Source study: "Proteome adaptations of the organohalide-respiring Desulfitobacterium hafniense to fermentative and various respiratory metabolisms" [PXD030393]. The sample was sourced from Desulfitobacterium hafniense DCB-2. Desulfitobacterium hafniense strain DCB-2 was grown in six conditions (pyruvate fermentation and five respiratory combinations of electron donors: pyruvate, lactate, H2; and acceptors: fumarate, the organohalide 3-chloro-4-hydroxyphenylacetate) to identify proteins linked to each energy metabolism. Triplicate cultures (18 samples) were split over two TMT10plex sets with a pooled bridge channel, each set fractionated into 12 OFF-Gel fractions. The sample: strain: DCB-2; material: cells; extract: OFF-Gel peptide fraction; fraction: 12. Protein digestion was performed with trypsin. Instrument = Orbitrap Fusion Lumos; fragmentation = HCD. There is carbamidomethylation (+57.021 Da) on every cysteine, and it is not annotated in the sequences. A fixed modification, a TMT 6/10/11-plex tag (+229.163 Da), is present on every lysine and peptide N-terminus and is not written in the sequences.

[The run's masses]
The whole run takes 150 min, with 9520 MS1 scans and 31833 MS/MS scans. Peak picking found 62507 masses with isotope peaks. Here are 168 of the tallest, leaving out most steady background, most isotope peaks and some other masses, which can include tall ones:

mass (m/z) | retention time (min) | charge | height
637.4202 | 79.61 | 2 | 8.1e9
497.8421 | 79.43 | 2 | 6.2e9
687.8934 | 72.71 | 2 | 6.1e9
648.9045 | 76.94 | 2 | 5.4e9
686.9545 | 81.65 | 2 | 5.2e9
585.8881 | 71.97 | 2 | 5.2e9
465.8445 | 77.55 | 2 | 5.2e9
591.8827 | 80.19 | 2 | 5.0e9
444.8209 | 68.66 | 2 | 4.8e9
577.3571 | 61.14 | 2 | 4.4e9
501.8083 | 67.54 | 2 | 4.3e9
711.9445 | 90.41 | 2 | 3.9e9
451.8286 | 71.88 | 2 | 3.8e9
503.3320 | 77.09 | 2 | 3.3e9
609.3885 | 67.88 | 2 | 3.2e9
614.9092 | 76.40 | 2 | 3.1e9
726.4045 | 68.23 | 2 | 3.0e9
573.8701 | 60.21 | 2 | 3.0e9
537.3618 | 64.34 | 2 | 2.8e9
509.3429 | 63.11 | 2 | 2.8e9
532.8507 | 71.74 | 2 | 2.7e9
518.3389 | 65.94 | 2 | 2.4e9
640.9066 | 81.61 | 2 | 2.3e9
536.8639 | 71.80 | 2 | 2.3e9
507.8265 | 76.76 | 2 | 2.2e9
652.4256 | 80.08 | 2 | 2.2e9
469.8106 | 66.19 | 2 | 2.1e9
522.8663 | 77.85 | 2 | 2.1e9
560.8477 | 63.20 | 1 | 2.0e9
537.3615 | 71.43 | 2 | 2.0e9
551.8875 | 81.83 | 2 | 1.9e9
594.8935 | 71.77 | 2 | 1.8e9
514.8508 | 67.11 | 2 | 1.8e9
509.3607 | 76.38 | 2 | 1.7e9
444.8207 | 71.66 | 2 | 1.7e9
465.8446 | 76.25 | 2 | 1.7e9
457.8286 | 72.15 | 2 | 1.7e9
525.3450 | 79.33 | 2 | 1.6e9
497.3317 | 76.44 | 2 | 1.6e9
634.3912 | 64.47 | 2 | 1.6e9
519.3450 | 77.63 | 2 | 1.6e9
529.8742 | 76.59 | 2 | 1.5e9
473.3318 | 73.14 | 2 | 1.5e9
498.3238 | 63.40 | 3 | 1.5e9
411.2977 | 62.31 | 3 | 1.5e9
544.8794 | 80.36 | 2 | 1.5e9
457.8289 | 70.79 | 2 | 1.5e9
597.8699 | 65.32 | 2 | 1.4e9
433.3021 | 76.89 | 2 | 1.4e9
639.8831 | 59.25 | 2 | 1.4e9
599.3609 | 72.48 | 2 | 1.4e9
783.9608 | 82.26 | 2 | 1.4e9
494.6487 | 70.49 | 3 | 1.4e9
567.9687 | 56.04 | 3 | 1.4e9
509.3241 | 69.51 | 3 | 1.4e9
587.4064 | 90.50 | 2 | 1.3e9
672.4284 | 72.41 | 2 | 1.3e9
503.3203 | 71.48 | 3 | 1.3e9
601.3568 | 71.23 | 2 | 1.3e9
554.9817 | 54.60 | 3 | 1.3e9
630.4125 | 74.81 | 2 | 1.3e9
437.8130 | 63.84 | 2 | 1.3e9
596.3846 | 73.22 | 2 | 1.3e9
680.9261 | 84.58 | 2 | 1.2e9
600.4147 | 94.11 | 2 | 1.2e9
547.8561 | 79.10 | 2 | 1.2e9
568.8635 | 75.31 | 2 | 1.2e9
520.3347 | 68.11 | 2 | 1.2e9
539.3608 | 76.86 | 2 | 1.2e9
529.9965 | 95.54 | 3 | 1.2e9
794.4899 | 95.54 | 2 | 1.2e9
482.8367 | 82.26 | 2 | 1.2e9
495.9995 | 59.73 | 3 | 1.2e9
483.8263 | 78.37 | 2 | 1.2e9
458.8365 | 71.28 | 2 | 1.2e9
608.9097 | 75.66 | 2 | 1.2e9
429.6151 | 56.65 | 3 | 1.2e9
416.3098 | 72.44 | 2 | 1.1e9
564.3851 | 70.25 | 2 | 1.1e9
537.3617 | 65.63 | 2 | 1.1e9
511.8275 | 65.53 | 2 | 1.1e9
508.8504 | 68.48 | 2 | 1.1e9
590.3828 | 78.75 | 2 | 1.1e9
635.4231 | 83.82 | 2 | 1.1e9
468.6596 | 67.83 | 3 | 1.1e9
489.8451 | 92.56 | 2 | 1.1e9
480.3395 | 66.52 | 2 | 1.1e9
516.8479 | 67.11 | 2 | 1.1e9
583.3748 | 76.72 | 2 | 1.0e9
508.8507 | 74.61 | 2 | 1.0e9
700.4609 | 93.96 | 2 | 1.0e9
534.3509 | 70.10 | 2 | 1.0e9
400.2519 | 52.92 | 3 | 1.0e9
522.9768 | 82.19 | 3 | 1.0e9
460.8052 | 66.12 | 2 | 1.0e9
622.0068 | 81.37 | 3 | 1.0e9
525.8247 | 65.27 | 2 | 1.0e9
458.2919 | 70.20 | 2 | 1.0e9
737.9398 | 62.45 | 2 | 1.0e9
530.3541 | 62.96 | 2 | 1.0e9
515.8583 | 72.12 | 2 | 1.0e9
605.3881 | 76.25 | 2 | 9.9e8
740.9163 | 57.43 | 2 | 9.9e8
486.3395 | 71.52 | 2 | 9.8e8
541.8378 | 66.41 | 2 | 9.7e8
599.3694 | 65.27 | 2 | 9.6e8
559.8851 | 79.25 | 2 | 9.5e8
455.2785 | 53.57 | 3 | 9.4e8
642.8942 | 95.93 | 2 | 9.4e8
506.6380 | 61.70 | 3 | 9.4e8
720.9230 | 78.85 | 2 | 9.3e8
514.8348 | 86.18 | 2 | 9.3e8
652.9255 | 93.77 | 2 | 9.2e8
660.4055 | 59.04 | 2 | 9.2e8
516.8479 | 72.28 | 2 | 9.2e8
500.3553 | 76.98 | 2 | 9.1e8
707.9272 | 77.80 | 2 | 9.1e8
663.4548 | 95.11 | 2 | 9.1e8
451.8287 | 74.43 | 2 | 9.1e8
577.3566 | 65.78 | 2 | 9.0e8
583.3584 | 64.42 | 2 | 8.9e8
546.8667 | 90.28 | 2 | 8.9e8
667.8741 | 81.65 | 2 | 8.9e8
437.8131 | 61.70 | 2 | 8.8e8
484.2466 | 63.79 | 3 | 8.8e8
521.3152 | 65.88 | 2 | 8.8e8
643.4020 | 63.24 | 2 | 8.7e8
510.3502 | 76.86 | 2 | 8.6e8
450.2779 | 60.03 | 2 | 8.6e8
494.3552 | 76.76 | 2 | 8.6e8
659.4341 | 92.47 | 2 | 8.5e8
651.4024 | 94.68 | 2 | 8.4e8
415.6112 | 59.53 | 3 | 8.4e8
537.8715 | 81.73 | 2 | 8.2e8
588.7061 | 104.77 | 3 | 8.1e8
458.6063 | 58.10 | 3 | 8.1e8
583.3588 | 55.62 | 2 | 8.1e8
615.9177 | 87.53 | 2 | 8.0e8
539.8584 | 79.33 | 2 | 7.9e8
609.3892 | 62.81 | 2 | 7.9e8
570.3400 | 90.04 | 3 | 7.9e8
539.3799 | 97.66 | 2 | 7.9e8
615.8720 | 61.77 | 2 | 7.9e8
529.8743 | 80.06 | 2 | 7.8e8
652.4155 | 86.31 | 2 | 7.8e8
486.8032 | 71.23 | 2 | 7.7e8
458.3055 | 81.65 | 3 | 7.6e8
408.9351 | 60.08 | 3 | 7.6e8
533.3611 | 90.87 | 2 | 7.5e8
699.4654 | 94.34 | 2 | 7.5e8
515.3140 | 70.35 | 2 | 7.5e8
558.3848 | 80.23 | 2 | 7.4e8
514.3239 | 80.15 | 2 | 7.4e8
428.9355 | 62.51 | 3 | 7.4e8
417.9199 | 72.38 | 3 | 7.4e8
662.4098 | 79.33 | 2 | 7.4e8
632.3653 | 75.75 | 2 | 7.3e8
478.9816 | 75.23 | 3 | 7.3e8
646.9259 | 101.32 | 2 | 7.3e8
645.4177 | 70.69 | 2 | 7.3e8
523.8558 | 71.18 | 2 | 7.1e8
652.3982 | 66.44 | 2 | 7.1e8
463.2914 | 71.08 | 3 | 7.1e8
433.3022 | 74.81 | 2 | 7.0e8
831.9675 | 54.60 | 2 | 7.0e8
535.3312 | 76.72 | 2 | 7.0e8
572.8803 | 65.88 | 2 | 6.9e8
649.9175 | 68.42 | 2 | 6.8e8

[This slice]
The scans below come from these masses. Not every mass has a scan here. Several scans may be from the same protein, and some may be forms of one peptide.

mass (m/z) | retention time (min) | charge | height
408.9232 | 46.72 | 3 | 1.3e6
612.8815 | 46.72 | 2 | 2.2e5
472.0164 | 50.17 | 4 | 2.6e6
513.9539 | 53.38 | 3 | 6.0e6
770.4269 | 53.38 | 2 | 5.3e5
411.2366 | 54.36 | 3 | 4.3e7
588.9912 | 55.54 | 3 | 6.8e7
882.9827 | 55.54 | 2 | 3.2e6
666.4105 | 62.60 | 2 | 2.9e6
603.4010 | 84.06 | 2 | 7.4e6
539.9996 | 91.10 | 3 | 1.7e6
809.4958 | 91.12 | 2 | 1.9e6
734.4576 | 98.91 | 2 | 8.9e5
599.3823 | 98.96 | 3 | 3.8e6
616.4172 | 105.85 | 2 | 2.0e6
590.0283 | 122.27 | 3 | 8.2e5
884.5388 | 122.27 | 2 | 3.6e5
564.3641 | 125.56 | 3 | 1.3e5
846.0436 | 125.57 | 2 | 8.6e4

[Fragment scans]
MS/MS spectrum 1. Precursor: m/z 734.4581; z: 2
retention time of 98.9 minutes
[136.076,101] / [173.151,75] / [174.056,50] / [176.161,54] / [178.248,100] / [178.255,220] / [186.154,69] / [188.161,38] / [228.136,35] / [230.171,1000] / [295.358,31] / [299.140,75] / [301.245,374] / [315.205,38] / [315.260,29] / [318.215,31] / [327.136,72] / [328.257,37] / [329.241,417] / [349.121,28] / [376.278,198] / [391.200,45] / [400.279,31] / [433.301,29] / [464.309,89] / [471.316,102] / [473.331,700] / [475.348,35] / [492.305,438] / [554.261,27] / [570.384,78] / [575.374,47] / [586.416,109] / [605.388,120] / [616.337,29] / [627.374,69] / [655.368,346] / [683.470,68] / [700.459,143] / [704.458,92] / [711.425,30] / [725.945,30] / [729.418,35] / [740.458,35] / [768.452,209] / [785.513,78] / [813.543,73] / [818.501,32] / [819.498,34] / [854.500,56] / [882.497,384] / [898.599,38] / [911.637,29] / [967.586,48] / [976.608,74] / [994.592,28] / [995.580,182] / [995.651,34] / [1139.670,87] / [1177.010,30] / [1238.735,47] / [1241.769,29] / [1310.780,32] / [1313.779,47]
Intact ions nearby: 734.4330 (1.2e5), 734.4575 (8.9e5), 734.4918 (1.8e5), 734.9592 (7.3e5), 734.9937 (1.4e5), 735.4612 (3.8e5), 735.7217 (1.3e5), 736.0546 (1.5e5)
Fragment assignments: [(376.278, "y_1"), (473.331, "y_2"), (586.416, "y_3"), (700.459, "y_4"), (813.543, "y_5"), (976.608, "y_6"), (1139.670, "y_7"), (329.241, "b_1"), (492.305, "b_2"), (655.368, "b_3"), (768.452, "b_4"), (882.497, "b_5"), (995.580, "b_6"), (301.245, "a_1"), (464.309, "a_2"), (627.374, "a_3"), (740.458, "a_4"), (854.500, "a_5"), (967.586, "a_6"), (725.945, "p-NH3++"), (228.136, "LN internal"), (299.140, "YY-CO internal"), (327.136, "YY internal"), (391.200, "YLN internal"), (554.261, "YYLN internal"), (136.076, "imm(Y)"), (230.171, "intact tag")]
Peptide call: VYYLNLPK
Posterior probability: 0.99
From: Cna B domain protein (Dhaf_0582, B8FV02)

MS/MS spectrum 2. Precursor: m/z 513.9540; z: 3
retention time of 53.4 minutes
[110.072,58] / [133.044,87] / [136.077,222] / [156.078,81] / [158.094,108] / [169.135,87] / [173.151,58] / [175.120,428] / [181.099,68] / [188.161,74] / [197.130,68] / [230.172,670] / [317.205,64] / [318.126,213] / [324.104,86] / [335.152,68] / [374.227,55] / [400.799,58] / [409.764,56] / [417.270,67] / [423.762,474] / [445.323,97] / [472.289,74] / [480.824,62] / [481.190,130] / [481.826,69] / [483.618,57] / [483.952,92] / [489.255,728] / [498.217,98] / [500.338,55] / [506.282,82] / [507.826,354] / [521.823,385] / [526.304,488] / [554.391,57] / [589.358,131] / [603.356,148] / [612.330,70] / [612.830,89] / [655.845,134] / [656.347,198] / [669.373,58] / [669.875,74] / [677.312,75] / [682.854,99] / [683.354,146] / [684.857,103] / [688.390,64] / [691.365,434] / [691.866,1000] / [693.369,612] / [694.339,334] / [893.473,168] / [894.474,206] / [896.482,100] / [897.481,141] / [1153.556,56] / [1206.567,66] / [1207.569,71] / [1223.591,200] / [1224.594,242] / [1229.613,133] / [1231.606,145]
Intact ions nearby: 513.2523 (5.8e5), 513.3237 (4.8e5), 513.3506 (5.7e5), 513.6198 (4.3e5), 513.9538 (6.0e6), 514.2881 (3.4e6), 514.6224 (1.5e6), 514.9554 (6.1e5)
Fragment assignments: [(175.120, "y_1"), (335.152, "y_2"), (498.217, "y_3"), (694.339, "y_5"), (526.304, "y_6++"), (612.330, "y_8++"), (317.205, "b_1"), (374.227, "b_2"), (489.255, "b_3"), (423.762, "b_4++"), (472.289, "b_5++"), (521.823, "b_6++"), (603.356, "b_7++"), (158.094, "y_1-NH3"), (318.126, "y_2-NH3"), (481.190, "y_3-NH3"), (677.312, "y_5-NH3"), (554.391, "KPV internal"), (133.044, "imm(C(cam))"), (136.077, "imm(Y)"), (230.172, "intact tag"), (612.830, "y_8++ iso1")]
Peptide call: SGDKPVYCR
Posterior probability: 0.99
From: Uncharacterized protein (Dhaf_0281, B8G0T0)

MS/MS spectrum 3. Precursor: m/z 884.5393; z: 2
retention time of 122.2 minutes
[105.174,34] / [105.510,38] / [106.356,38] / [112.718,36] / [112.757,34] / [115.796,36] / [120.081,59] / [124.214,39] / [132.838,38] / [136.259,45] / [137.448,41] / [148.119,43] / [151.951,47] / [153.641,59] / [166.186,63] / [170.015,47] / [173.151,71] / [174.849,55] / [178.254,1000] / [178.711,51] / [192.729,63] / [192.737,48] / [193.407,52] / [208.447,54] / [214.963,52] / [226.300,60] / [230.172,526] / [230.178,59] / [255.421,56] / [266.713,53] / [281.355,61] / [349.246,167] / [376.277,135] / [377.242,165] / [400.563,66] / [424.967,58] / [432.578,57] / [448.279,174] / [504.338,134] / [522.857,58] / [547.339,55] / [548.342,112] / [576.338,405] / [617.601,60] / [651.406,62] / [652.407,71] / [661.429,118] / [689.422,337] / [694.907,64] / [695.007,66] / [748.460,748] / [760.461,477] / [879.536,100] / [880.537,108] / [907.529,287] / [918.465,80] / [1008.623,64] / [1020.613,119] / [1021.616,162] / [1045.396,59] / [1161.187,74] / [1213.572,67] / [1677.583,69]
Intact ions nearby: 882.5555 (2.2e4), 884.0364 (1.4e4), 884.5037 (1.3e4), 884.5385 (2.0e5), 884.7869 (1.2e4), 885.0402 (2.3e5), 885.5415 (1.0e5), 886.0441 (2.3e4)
Fragment assignments: [(376.277, "y_1"), (504.338, "y_3"), (651.406, "y_4"), (748.460, "y_5"), (1008.623, "y_7"), (377.242, "b_1"), (448.279, "b_2"), (576.338, "b_3"), (689.422, "b_4"), (760.461, "b_5"), (907.529, "b_6"), (1020.613, "b_7"), (349.246, "a_1"), (548.342, "a_3"), (661.429, "a_4"), (879.536, "a_6"), (120.081, "imm(F)"), (230.172, "intact tag"), (880.537, "a_6 iso1")]
Peptide call: FAQLAFIPFGAK
Posterior probability: 0.99
From: Inner membrane component domain-containing protein (Dhaf_2585, B8FVA3)

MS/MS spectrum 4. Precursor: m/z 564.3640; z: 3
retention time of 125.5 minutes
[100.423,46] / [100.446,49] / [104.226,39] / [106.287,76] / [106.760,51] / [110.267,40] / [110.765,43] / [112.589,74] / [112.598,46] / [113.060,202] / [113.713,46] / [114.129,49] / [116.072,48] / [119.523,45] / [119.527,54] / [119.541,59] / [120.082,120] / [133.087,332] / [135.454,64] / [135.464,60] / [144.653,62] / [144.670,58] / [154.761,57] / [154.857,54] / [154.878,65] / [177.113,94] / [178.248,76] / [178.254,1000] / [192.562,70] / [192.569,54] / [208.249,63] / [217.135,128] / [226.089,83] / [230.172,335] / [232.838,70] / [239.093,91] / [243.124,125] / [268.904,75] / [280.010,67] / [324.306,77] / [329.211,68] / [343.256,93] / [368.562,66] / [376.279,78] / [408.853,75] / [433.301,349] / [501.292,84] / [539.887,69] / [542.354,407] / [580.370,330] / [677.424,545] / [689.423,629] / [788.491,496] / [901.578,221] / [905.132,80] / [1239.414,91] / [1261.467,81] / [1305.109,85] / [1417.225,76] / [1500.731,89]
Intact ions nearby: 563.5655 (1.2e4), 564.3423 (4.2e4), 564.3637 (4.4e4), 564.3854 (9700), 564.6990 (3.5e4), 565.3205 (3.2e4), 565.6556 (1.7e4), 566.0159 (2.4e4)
Fragment assignments: [(376.279, "y_1"), (433.301, "y_2"), (580.370, "y_3"), (677.424, "y_4"), (343.256, "b_1"), (542.354, "b_3"), (689.423, "b_4"), (788.491, "b_5"), (901.578, "b_6"), (120.082, "imm(F)"), (230.172, "intact tag")]
Peptide call: IAQFVLLPFGK
Posterior probability: 0.99
From: Inner membrane component domain-containing protein (Dhaf_2585, B8FVA3)

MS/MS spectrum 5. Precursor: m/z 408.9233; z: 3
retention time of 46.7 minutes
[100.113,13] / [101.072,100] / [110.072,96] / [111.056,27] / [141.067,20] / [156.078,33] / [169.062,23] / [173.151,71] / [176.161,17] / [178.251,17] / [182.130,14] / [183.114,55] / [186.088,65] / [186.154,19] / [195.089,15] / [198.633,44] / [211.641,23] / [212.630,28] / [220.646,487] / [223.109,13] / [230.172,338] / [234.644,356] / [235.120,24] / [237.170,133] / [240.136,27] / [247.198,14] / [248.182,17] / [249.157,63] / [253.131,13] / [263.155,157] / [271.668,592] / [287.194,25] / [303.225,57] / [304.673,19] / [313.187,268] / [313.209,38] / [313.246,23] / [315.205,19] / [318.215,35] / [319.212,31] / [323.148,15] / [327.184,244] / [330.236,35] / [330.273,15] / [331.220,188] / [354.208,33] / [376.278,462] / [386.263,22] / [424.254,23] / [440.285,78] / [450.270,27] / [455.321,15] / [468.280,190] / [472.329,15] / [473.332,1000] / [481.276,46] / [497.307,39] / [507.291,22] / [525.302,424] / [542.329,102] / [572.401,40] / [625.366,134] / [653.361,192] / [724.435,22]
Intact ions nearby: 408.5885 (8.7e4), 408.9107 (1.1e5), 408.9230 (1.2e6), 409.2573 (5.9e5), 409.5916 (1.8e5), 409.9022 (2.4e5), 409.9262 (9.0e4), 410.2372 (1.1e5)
Fragment assignments: [(376.278, "y_1"), (473.332, "y_2"), (237.170, "y_2++"), (572.401, "y_3"), (331.220, "b_1"), (468.280, "b_2"), (234.644, "b_2++"), (525.302, "b_3"), (263.155, "b_3++"), (653.361, "b_4"), (327.184, "b_4++"), (455.321, "y_2-H2O"), (450.270, "b_2-H2O"), (507.291, "b_3-H2O"), (303.225, "a_1"), (440.285, "a_2"), (497.307, "a_3"), (625.366, "a_4"), (186.088, "GQ internal"), (195.089, "HG internal"), (323.148, "HGQ internal"), (101.072, "imm(Q)"), (110.072, "imm(H)"), (230.172, "intact tag")]
Peptide call: THGQVPK
Posterior probability: 0.99
From: Cna B domain protein (Dhaf_0582, B8FV02)

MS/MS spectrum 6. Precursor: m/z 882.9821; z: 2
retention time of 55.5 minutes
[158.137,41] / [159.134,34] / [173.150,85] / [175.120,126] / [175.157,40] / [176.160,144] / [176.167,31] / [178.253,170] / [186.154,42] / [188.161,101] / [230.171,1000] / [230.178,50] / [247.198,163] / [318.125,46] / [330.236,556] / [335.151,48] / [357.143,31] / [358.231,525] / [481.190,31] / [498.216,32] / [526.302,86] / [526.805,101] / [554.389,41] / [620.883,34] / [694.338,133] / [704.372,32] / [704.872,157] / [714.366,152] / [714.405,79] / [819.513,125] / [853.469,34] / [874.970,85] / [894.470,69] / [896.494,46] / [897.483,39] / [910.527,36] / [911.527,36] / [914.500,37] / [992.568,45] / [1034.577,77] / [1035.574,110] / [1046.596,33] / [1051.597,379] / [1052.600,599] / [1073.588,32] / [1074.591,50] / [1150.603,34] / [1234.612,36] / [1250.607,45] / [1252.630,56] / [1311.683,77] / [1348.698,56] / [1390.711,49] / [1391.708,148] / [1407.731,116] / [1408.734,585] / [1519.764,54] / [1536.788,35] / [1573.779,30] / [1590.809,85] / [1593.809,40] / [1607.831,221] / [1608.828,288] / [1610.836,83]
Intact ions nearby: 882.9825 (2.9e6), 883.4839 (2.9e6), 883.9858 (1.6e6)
Compared with scan 2, this peptide measures about 225.11 Da heavier. Recurring here: scan 2's y_1, y_2, y_3, y_5 and y_6++. Moved by the same mass: scan 2's b_3 to 714.366 (b_5 here).
Fragment assignments: [(175.120, "y_1"), (335.151, "y_2"), (498.216, "y_3"), (694.338, "y_5"), (1051.597, "y_6"), (526.302, "y_6++"), (1407.731, "y_10"), (704.372, "y_10++"), (358.231, "b_1"), (714.366, "b_5"), (318.125, "y_2-NH3"), (481.190, "y_3-NH3"), (1034.577, "y_6-NH3"), (1390.711, "y_10-NH3"), (330.236, "a_1"), (357.143, "PSGD internal"), (554.389, "KPV internal"), (714.405, "PSGDK internal"), (230.171, "intact tag"), (526.805, "y_6++ iso1")]
Peptide call: QPSGDKPVYCR
Posterior probability: 0.99
From: Uncharacterized protein (Dhaf_0281, B8G0T0)

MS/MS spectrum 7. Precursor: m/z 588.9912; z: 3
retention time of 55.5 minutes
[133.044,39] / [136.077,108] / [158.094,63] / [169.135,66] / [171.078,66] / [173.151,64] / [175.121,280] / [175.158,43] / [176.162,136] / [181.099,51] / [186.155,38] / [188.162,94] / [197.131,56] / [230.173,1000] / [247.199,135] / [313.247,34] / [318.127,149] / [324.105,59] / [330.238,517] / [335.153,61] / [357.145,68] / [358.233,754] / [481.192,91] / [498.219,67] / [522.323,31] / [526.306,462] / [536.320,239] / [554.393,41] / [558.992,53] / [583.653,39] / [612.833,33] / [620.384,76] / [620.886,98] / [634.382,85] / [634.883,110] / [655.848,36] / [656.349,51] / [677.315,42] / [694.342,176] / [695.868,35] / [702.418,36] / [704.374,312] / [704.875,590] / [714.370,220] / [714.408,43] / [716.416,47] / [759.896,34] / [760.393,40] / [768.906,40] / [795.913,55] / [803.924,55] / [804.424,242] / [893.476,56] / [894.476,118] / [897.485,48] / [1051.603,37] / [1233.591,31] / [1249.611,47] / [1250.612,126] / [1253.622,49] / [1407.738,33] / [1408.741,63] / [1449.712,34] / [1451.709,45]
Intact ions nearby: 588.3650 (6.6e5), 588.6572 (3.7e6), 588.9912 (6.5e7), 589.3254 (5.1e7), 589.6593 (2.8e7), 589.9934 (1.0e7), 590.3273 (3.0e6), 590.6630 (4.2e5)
Same neutral mass as scan 6, in a different charge state and at about the same time. Recurring here: scan 6's y_1, y_2, y_3, y_5, y_6, y_6++, y_10 and y_10++.
Fragment assignments: [(175.121, "y_1"), (335.153, "y_2"), (498.219, "y_3"), (694.342, "y_5"), (1051.603, "y_6"), (526.306, "y_6++"), (655.848, "y_9++"), (1407.738, "y_10"), (704.374, "y_10++"), (358.233, "b_1"), (714.370, "b_5"), (536.320, "b_6++"), (634.382, "b_8++"), (158.094, "y_1-NH3"), (318.127, "y_2-NH3"), (481.192, "y_3-NH3"), (677.315, "y_5-NH3"), (695.868, "y_10-NH3++"), (330.238, "a_1"), (169.135, "PV-CO internal"), (197.131, "PV internal"), (324.105, "YC internal"), (357.145, "PSGD internal"), (554.393, "KPV internal"), (714.408, "PSGDK internal"), (133.044, "imm(C(cam))"), (136.077, "imm(Y)"), (230.173, "intact tag"), (634.883, "b_8++ iso1"), (656.349, "y_9++ iso1")]
Peptide call: QPSGDKPVYCR
Posterior probability: 0.99
From: Uncharacterized protein (Dhaf_0281, B8G0T0)

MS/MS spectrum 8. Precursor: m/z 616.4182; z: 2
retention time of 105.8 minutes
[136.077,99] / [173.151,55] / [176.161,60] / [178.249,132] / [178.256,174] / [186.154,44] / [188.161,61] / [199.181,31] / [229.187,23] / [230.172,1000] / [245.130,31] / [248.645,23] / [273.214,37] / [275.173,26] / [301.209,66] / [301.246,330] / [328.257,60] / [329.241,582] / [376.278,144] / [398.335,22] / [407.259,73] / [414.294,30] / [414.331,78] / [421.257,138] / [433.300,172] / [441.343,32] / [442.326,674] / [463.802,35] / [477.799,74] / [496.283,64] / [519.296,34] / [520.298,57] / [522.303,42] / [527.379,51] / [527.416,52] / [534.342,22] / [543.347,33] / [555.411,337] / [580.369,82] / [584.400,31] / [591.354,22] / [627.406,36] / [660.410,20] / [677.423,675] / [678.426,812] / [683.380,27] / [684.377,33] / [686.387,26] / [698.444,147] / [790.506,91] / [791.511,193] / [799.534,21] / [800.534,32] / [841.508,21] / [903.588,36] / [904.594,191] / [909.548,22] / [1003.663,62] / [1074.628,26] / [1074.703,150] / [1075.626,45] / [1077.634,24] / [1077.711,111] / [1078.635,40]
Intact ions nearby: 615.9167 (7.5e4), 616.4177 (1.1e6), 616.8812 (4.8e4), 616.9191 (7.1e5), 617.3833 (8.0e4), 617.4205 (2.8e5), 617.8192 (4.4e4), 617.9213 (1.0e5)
Against scan 4, the neutral mass is about 459.25 Da lighter. The peaks in common include that scan's y_1, y_2, y_3 and y_4. Moved by the same mass: scan 4's b_5 to 329.241 (b_1 here), b_6 to 442.326 (b_2 here).
Fragment assignments: [(376.278, "y_1"), (433.300, "y_2"), (580.369, "y_3"), (677.423, "y_4"), (790.506, "y_5"), (903.588, "y_6"), (329.241, "b_1"), (442.326, "b_2"), (555.411, "b_3"), (799.534, "b_5"), (301.246, "a_1"), (414.331, "a_2"), (527.416, "a_3"), (245.130, "PF internal"), (230.172, "intact tag")]
Peptide call: VLLPFGK
Posterior probability: 0.99
From: Inner membrane component domain-containing protein (Dhaf_2585, B8FVA3)

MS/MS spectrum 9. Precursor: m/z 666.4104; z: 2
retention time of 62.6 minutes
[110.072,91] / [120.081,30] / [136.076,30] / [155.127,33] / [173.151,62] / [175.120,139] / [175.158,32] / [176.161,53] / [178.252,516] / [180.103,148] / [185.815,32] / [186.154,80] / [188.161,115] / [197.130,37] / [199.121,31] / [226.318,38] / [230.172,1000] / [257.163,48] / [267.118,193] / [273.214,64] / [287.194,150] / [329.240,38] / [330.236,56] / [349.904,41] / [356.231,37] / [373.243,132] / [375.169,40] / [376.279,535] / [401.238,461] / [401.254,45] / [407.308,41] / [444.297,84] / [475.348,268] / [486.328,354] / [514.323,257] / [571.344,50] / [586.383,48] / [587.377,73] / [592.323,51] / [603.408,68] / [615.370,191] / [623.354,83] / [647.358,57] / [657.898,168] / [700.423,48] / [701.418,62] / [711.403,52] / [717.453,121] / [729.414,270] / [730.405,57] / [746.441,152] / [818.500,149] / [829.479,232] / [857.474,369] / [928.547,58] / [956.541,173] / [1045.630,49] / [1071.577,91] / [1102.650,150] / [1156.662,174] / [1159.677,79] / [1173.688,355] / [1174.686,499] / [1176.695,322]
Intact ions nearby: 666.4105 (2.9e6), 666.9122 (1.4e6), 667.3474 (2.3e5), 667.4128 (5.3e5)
Fragment assignments: [(376.279, "y_1"), (475.348, "y_2"), (603.408, "y_3"), (717.453, "y_4"), (818.500, "y_5"), (1045.630, "y_7"), (287.194, "b_1"), (401.238, "b_2"), (514.323, "b_3"), (615.370, "b_4"), (729.414, "b_5"), (857.474, "b_6"), (956.541, "b_7"), (586.383, "y_3-NH3"), (700.423, "y_4-NH3"), (711.403, "b_5-H2O"), (373.243, "a_2"), (486.328, "a_3"), (587.377, "a_4"), (701.418, "a_5"), (829.479, "a_6"), (928.547, "a_7"), (657.898, "p-NH3++"), (230.172, "intact tag")]
Peptide call: GNLTNQVK
Posterior probability: 0.99
From: histidine kinase (Dhaf_2194, B8FSL7)

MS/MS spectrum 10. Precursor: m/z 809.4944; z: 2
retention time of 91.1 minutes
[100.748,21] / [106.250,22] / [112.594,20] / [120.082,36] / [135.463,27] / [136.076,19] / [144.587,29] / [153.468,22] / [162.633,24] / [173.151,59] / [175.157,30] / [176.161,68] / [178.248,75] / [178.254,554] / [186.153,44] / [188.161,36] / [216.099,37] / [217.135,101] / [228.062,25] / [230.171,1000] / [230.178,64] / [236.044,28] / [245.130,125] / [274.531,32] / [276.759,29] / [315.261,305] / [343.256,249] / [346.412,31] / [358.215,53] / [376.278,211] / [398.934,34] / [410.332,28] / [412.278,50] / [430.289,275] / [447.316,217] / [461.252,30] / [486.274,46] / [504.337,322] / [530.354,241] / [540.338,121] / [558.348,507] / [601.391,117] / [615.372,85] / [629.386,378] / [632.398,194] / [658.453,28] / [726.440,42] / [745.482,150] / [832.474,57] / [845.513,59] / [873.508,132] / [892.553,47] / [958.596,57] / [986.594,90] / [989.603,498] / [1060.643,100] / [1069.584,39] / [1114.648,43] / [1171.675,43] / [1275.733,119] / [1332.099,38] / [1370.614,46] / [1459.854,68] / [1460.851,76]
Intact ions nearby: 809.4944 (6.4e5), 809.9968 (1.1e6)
Fragment assignments: [(376.278, "y_1"), (447.316, "y_2"), (504.337, "y_3"), (632.398, "y_4"), (745.482, "y_5"), (892.553, "y_6"), (989.603, "y_7"), (1060.643, "y_8"), (1275.733, "y_10"), (343.256, "b_1"), (430.289, "b_2"), (558.348, "b_3"), (629.386, "b_4"), (726.440, "b_5"), (873.508, "b_6"), (986.594, "b_7"), (1114.648, "b_8"), (1171.675, "b_9"), (615.372, "y_4-NH3"), (412.278, "b_2-H2O"), (540.338, "b_3-H2O"), (315.261, "a_1"), (530.354, "a_3"), (601.391, "a_4"), (845.513, "a_6"), (958.596, "a_7"), (216.099, "SQ internal"), (217.135, "PF-CO internal"), (245.130, "PF internal"), (358.215, "PFL internal"), (486.274, "PFLQ internal"), (120.082, "imm(F)"), (230.171, "intact tag")]
Peptide call: ISQAPFLQGAK
Posterior probability: 0.99
From: ATP-dependent helicase/deoxyribonuclease subunit B (addB, B8FXD8)

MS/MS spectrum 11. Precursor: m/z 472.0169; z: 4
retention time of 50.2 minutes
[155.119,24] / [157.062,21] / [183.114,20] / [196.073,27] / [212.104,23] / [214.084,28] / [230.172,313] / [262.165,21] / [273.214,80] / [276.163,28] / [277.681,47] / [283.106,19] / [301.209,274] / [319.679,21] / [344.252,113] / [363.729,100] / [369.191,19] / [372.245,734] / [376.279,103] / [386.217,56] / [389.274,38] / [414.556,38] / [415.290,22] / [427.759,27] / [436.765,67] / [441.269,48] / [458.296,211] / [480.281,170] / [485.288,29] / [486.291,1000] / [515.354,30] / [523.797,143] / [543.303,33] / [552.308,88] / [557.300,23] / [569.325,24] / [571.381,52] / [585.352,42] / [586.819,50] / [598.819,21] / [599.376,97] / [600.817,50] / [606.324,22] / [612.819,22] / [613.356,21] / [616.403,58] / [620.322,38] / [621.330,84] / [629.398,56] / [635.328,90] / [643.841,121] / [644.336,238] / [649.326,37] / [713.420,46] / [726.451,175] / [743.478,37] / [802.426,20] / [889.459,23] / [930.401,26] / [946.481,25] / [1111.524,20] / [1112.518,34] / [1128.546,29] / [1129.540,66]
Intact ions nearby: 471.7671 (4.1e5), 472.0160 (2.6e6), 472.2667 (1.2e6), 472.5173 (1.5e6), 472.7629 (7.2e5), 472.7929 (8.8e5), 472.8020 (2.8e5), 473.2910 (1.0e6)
Fragment assignments: -
Peptide call: unknown

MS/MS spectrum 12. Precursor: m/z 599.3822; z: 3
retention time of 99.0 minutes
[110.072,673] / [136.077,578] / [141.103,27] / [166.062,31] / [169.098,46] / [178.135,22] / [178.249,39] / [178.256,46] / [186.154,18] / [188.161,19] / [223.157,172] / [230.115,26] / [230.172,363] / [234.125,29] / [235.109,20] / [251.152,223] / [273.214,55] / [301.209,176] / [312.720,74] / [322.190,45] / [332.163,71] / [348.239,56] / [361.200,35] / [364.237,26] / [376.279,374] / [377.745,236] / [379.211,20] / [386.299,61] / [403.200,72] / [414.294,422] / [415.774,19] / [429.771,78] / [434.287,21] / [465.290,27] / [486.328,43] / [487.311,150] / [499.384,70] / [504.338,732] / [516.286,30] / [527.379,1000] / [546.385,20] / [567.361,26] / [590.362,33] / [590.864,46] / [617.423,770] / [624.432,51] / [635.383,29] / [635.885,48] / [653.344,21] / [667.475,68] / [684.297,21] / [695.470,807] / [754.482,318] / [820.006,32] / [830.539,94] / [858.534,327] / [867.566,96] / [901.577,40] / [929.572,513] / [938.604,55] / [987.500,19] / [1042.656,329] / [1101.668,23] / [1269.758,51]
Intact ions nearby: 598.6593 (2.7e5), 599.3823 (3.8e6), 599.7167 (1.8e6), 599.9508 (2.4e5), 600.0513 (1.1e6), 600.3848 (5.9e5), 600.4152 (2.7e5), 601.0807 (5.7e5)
Fragment assignments: [(376.279, "y_1"), (504.338, "y_2"), (617.423, "y_3"), (754.482, "y_4"), (377.745, "y_4++"), (867.566, "y_5"), (434.287, "y_5++"), (938.604, "y_6"), (1101.668, "y_7"), (1269.758, "y_9"), (635.383, "y_9++"), (301.209, "b_1"), (414.294, "b_2"), (527.379, "b_3"), (624.432, "b_4"), (695.470, "b_5"), (858.534, "b_6"), (929.572, "b_7"), (1042.656, "b_8"), (590.362, "b_9++"), (486.328, "y_2-H2O"), (487.311, "y_2-NH3"), (273.214, "a_1"), (386.299, "a_2"), (499.384, "a_3"), (667.475, "a_5"), (830.539, "a_6"), (901.577, "a_7"), (141.103, "PA-CO internal"), (169.098, "PA internal"), (223.157, "LH-CO internal"), (235.109, "AY internal"), (251.152, "LH internal"), (322.190, "ALH internal"), (332.163, "PAY internal"), (364.237, "LHL internal"), (379.211, "HLQ internal"), (403.200, "PAYA internal"), (516.286, "PAYAL internal"), (653.344, "PAYALH internal"), (110.072, "imm(H)"), (136.077, "imm(Y)"), (230.172, "intact tag"), (590.864, "b_9++ iso1")]
Peptide call: ALLPAYALHLQK
Posterior probability: 0.99
From: ATP-dependent helicase/deoxyribonuclease subunit B (addB, B8FXD8)

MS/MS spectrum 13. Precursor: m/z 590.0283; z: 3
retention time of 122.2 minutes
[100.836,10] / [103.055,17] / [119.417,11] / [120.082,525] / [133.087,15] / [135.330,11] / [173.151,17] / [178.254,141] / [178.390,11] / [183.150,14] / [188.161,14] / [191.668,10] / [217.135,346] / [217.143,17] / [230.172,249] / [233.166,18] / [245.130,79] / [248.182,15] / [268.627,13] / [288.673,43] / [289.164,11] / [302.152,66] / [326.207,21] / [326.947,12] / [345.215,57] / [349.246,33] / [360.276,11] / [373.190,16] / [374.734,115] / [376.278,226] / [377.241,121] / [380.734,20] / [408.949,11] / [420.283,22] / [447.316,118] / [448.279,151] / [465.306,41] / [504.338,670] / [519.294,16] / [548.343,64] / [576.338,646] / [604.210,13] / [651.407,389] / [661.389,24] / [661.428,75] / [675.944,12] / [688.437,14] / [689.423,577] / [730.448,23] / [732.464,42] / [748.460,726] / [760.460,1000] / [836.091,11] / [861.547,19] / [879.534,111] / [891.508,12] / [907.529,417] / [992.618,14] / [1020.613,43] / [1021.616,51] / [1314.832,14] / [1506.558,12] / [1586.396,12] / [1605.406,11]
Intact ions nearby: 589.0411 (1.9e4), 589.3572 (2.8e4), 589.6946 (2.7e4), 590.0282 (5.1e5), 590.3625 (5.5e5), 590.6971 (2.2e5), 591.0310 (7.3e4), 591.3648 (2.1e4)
Same neutral mass as scan 3, in a different charge state and at about the same time. Shared peaks include scan 3's b_4, b_5, b_6, b_7, y_1, y_3, y_4 and y_5.
Fragment assignments: [(376.278, "y_1"), (447.316, "y_2"), (504.338, "y_3"), (651.407, "y_4"), (326.207, "y_4++"), (748.460, "y_5"), (374.734, "y_5++"), (861.547, "y_6"), (377.241, "b_1"), (448.279, "b_2"), (576.338, "b_3"), (689.423, "b_4"), (760.460, "b_5"), (907.529, "b_6"), (1020.613, "b_7"), (349.246, "a_1"), (420.283, "a_2"), (548.343, "a_3"), (661.428, "a_4"), (732.464, "a_5"), (879.534, "a_6"), (992.618, "a_7"), (217.135, "PF-CO internal"), (245.130, "PF internal"), (302.152, "PFG internal"), (373.190, "PFGA internal"), (120.082, "imm(F)"), (230.172, "intact tag"), (1021.616, "b_7 iso1")]
Peptide call: FAQLAFIPFGAK
Posterior probability: 0.99
From: Inner membrane component domain-containing protein (Dhaf_2585, B8FVA3)

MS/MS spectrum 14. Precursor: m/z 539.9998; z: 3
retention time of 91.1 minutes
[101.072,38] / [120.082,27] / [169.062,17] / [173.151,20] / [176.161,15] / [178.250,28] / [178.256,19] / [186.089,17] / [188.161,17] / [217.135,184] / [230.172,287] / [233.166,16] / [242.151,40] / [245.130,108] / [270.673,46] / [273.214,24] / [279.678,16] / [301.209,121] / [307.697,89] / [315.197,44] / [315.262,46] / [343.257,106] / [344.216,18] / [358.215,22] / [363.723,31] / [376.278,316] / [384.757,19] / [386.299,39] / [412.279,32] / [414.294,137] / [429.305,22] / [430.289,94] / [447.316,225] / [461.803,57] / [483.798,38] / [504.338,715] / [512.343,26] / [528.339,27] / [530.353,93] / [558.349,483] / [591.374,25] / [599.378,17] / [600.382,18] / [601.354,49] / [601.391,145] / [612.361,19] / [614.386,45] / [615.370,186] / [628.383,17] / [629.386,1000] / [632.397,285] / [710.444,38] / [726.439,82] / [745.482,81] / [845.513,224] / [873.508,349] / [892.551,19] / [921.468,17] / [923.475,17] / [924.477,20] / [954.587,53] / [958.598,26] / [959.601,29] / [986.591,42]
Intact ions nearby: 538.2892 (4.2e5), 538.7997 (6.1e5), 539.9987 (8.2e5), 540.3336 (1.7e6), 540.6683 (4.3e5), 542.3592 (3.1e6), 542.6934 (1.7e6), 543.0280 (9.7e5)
The same neutral mass as scan 10, in a different charge state and at about the same time. Recurring here: scan 10's b_6, b_7, y_1, y_2, y_3, y_4, y_5 and y_6.
Fragment assignments: [(376.278, "y_1"), (447.316, "y_2"), (504.338, "y_3"), (632.397, "y_4"), (745.482, "y_5"), (892.551, "y_6"), (343.257, "b_1"), (430.289, "b_2"), (558.349, "b_3"), (629.386, "b_4"), (726.439, "b_5"), (873.508, "b_6"), (986.591, "b_7"), (429.305, "y_2-H2O"), (614.386, "y_4-H2O"), (615.370, "y_4-NH3"), (412.279, "b_2-H2O"), (612.361, "b_4-NH3"), (315.262, "a_1"), (530.353, "a_3"), (601.391, "a_4"), (845.513, "a_6"), (958.598, "a_7"), (186.089, "QG internal"), (217.135, "PF-CO internal"), (242.151, "LQ internal"), (245.130, "PF internal"), (358.215, "PFL internal"), (101.072, "imm(Q)"), (120.082, "imm(F)"), (230.172, "intact tag"), (959.601, "a_7 iso1")]
Peptide call: ISQAPFLQGAK
Posterior probability: 0.99
From: ATP-dependent helicase/deoxyribonuclease subunit B (addB, B8FXD8)

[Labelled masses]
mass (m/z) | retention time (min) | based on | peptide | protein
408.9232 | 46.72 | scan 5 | THGQVPK | Cna B domain protein (B8FV02)
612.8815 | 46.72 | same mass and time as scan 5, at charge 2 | THGQVPK | Cna B domain protein (B8FV02)
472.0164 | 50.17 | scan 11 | unknown | -
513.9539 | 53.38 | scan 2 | SGDKPVYCR | Uncharacterized protein (B8G0T0)
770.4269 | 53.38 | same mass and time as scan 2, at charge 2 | SGDKPVYCR | Uncharacterized protein (B8G0T0)
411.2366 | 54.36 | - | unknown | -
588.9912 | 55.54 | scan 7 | QPSGDKPVYCR | Uncharacterized protein (B8G0T0)
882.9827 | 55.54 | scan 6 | QPSGDKPVYCR | Uncharacterized protein (B8G0T0)
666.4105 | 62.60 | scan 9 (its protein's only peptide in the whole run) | GNLTNQVK | histidine kinase (B8FSL7) (rests on one peptide)
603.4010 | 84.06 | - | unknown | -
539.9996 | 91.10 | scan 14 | ISQAPFLQGAK | addB
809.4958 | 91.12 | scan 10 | ISQAPFLQGAK | addB
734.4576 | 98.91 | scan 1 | VYYLNLPK | Cna B domain protein (B8FV02)
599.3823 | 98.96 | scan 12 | ALLPAYALHLQK | addB
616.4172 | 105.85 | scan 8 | VLLPFGK | Inner membrane component domain-containing protein (B8FVA3)
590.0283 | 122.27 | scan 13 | FAQLAFIPFGAK | Inner membrane component domain-containing protein (B8FVA3)
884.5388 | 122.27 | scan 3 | FAQLAFIPFGAK | Inner membrane component domain-containing protein (B8FVA3)
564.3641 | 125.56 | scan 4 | IAQFVLLPFGK | Inner membrane component domain-containing protein (B8FVA3)
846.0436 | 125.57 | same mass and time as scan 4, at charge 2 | IAQFVLLPFGK | Inner membrane component domain-containing protein (B8FVA3)

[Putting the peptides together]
- Scans 1 and 5: 2 peptides of Cna B domain protein (Dhaf_0582, B8FV02). These scans cover residues 51-57 and 178-185 of its 271 residues.
- Scans 2, 6 and 7: 2 peptides of Uncharacterized protein (Dhaf_0281, B8G0T0). These scans cover residues 80-90 of its 99 residues.
- Scans 3, 4, 8 and 13: 3 peptides of Inner membrane component domain-containing protein (Dhaf_2585, B8FVA3). These scans cover residues 44-54 and 107-118 of its 120 residues.
- Scans 10, 12 and 14: 2 peptides of ATP-dependent helicase/deoxyribonuclease subunit B (addB, B8FXD8). These scans cover residues 184-194 and 705-716 of its 1218 residues.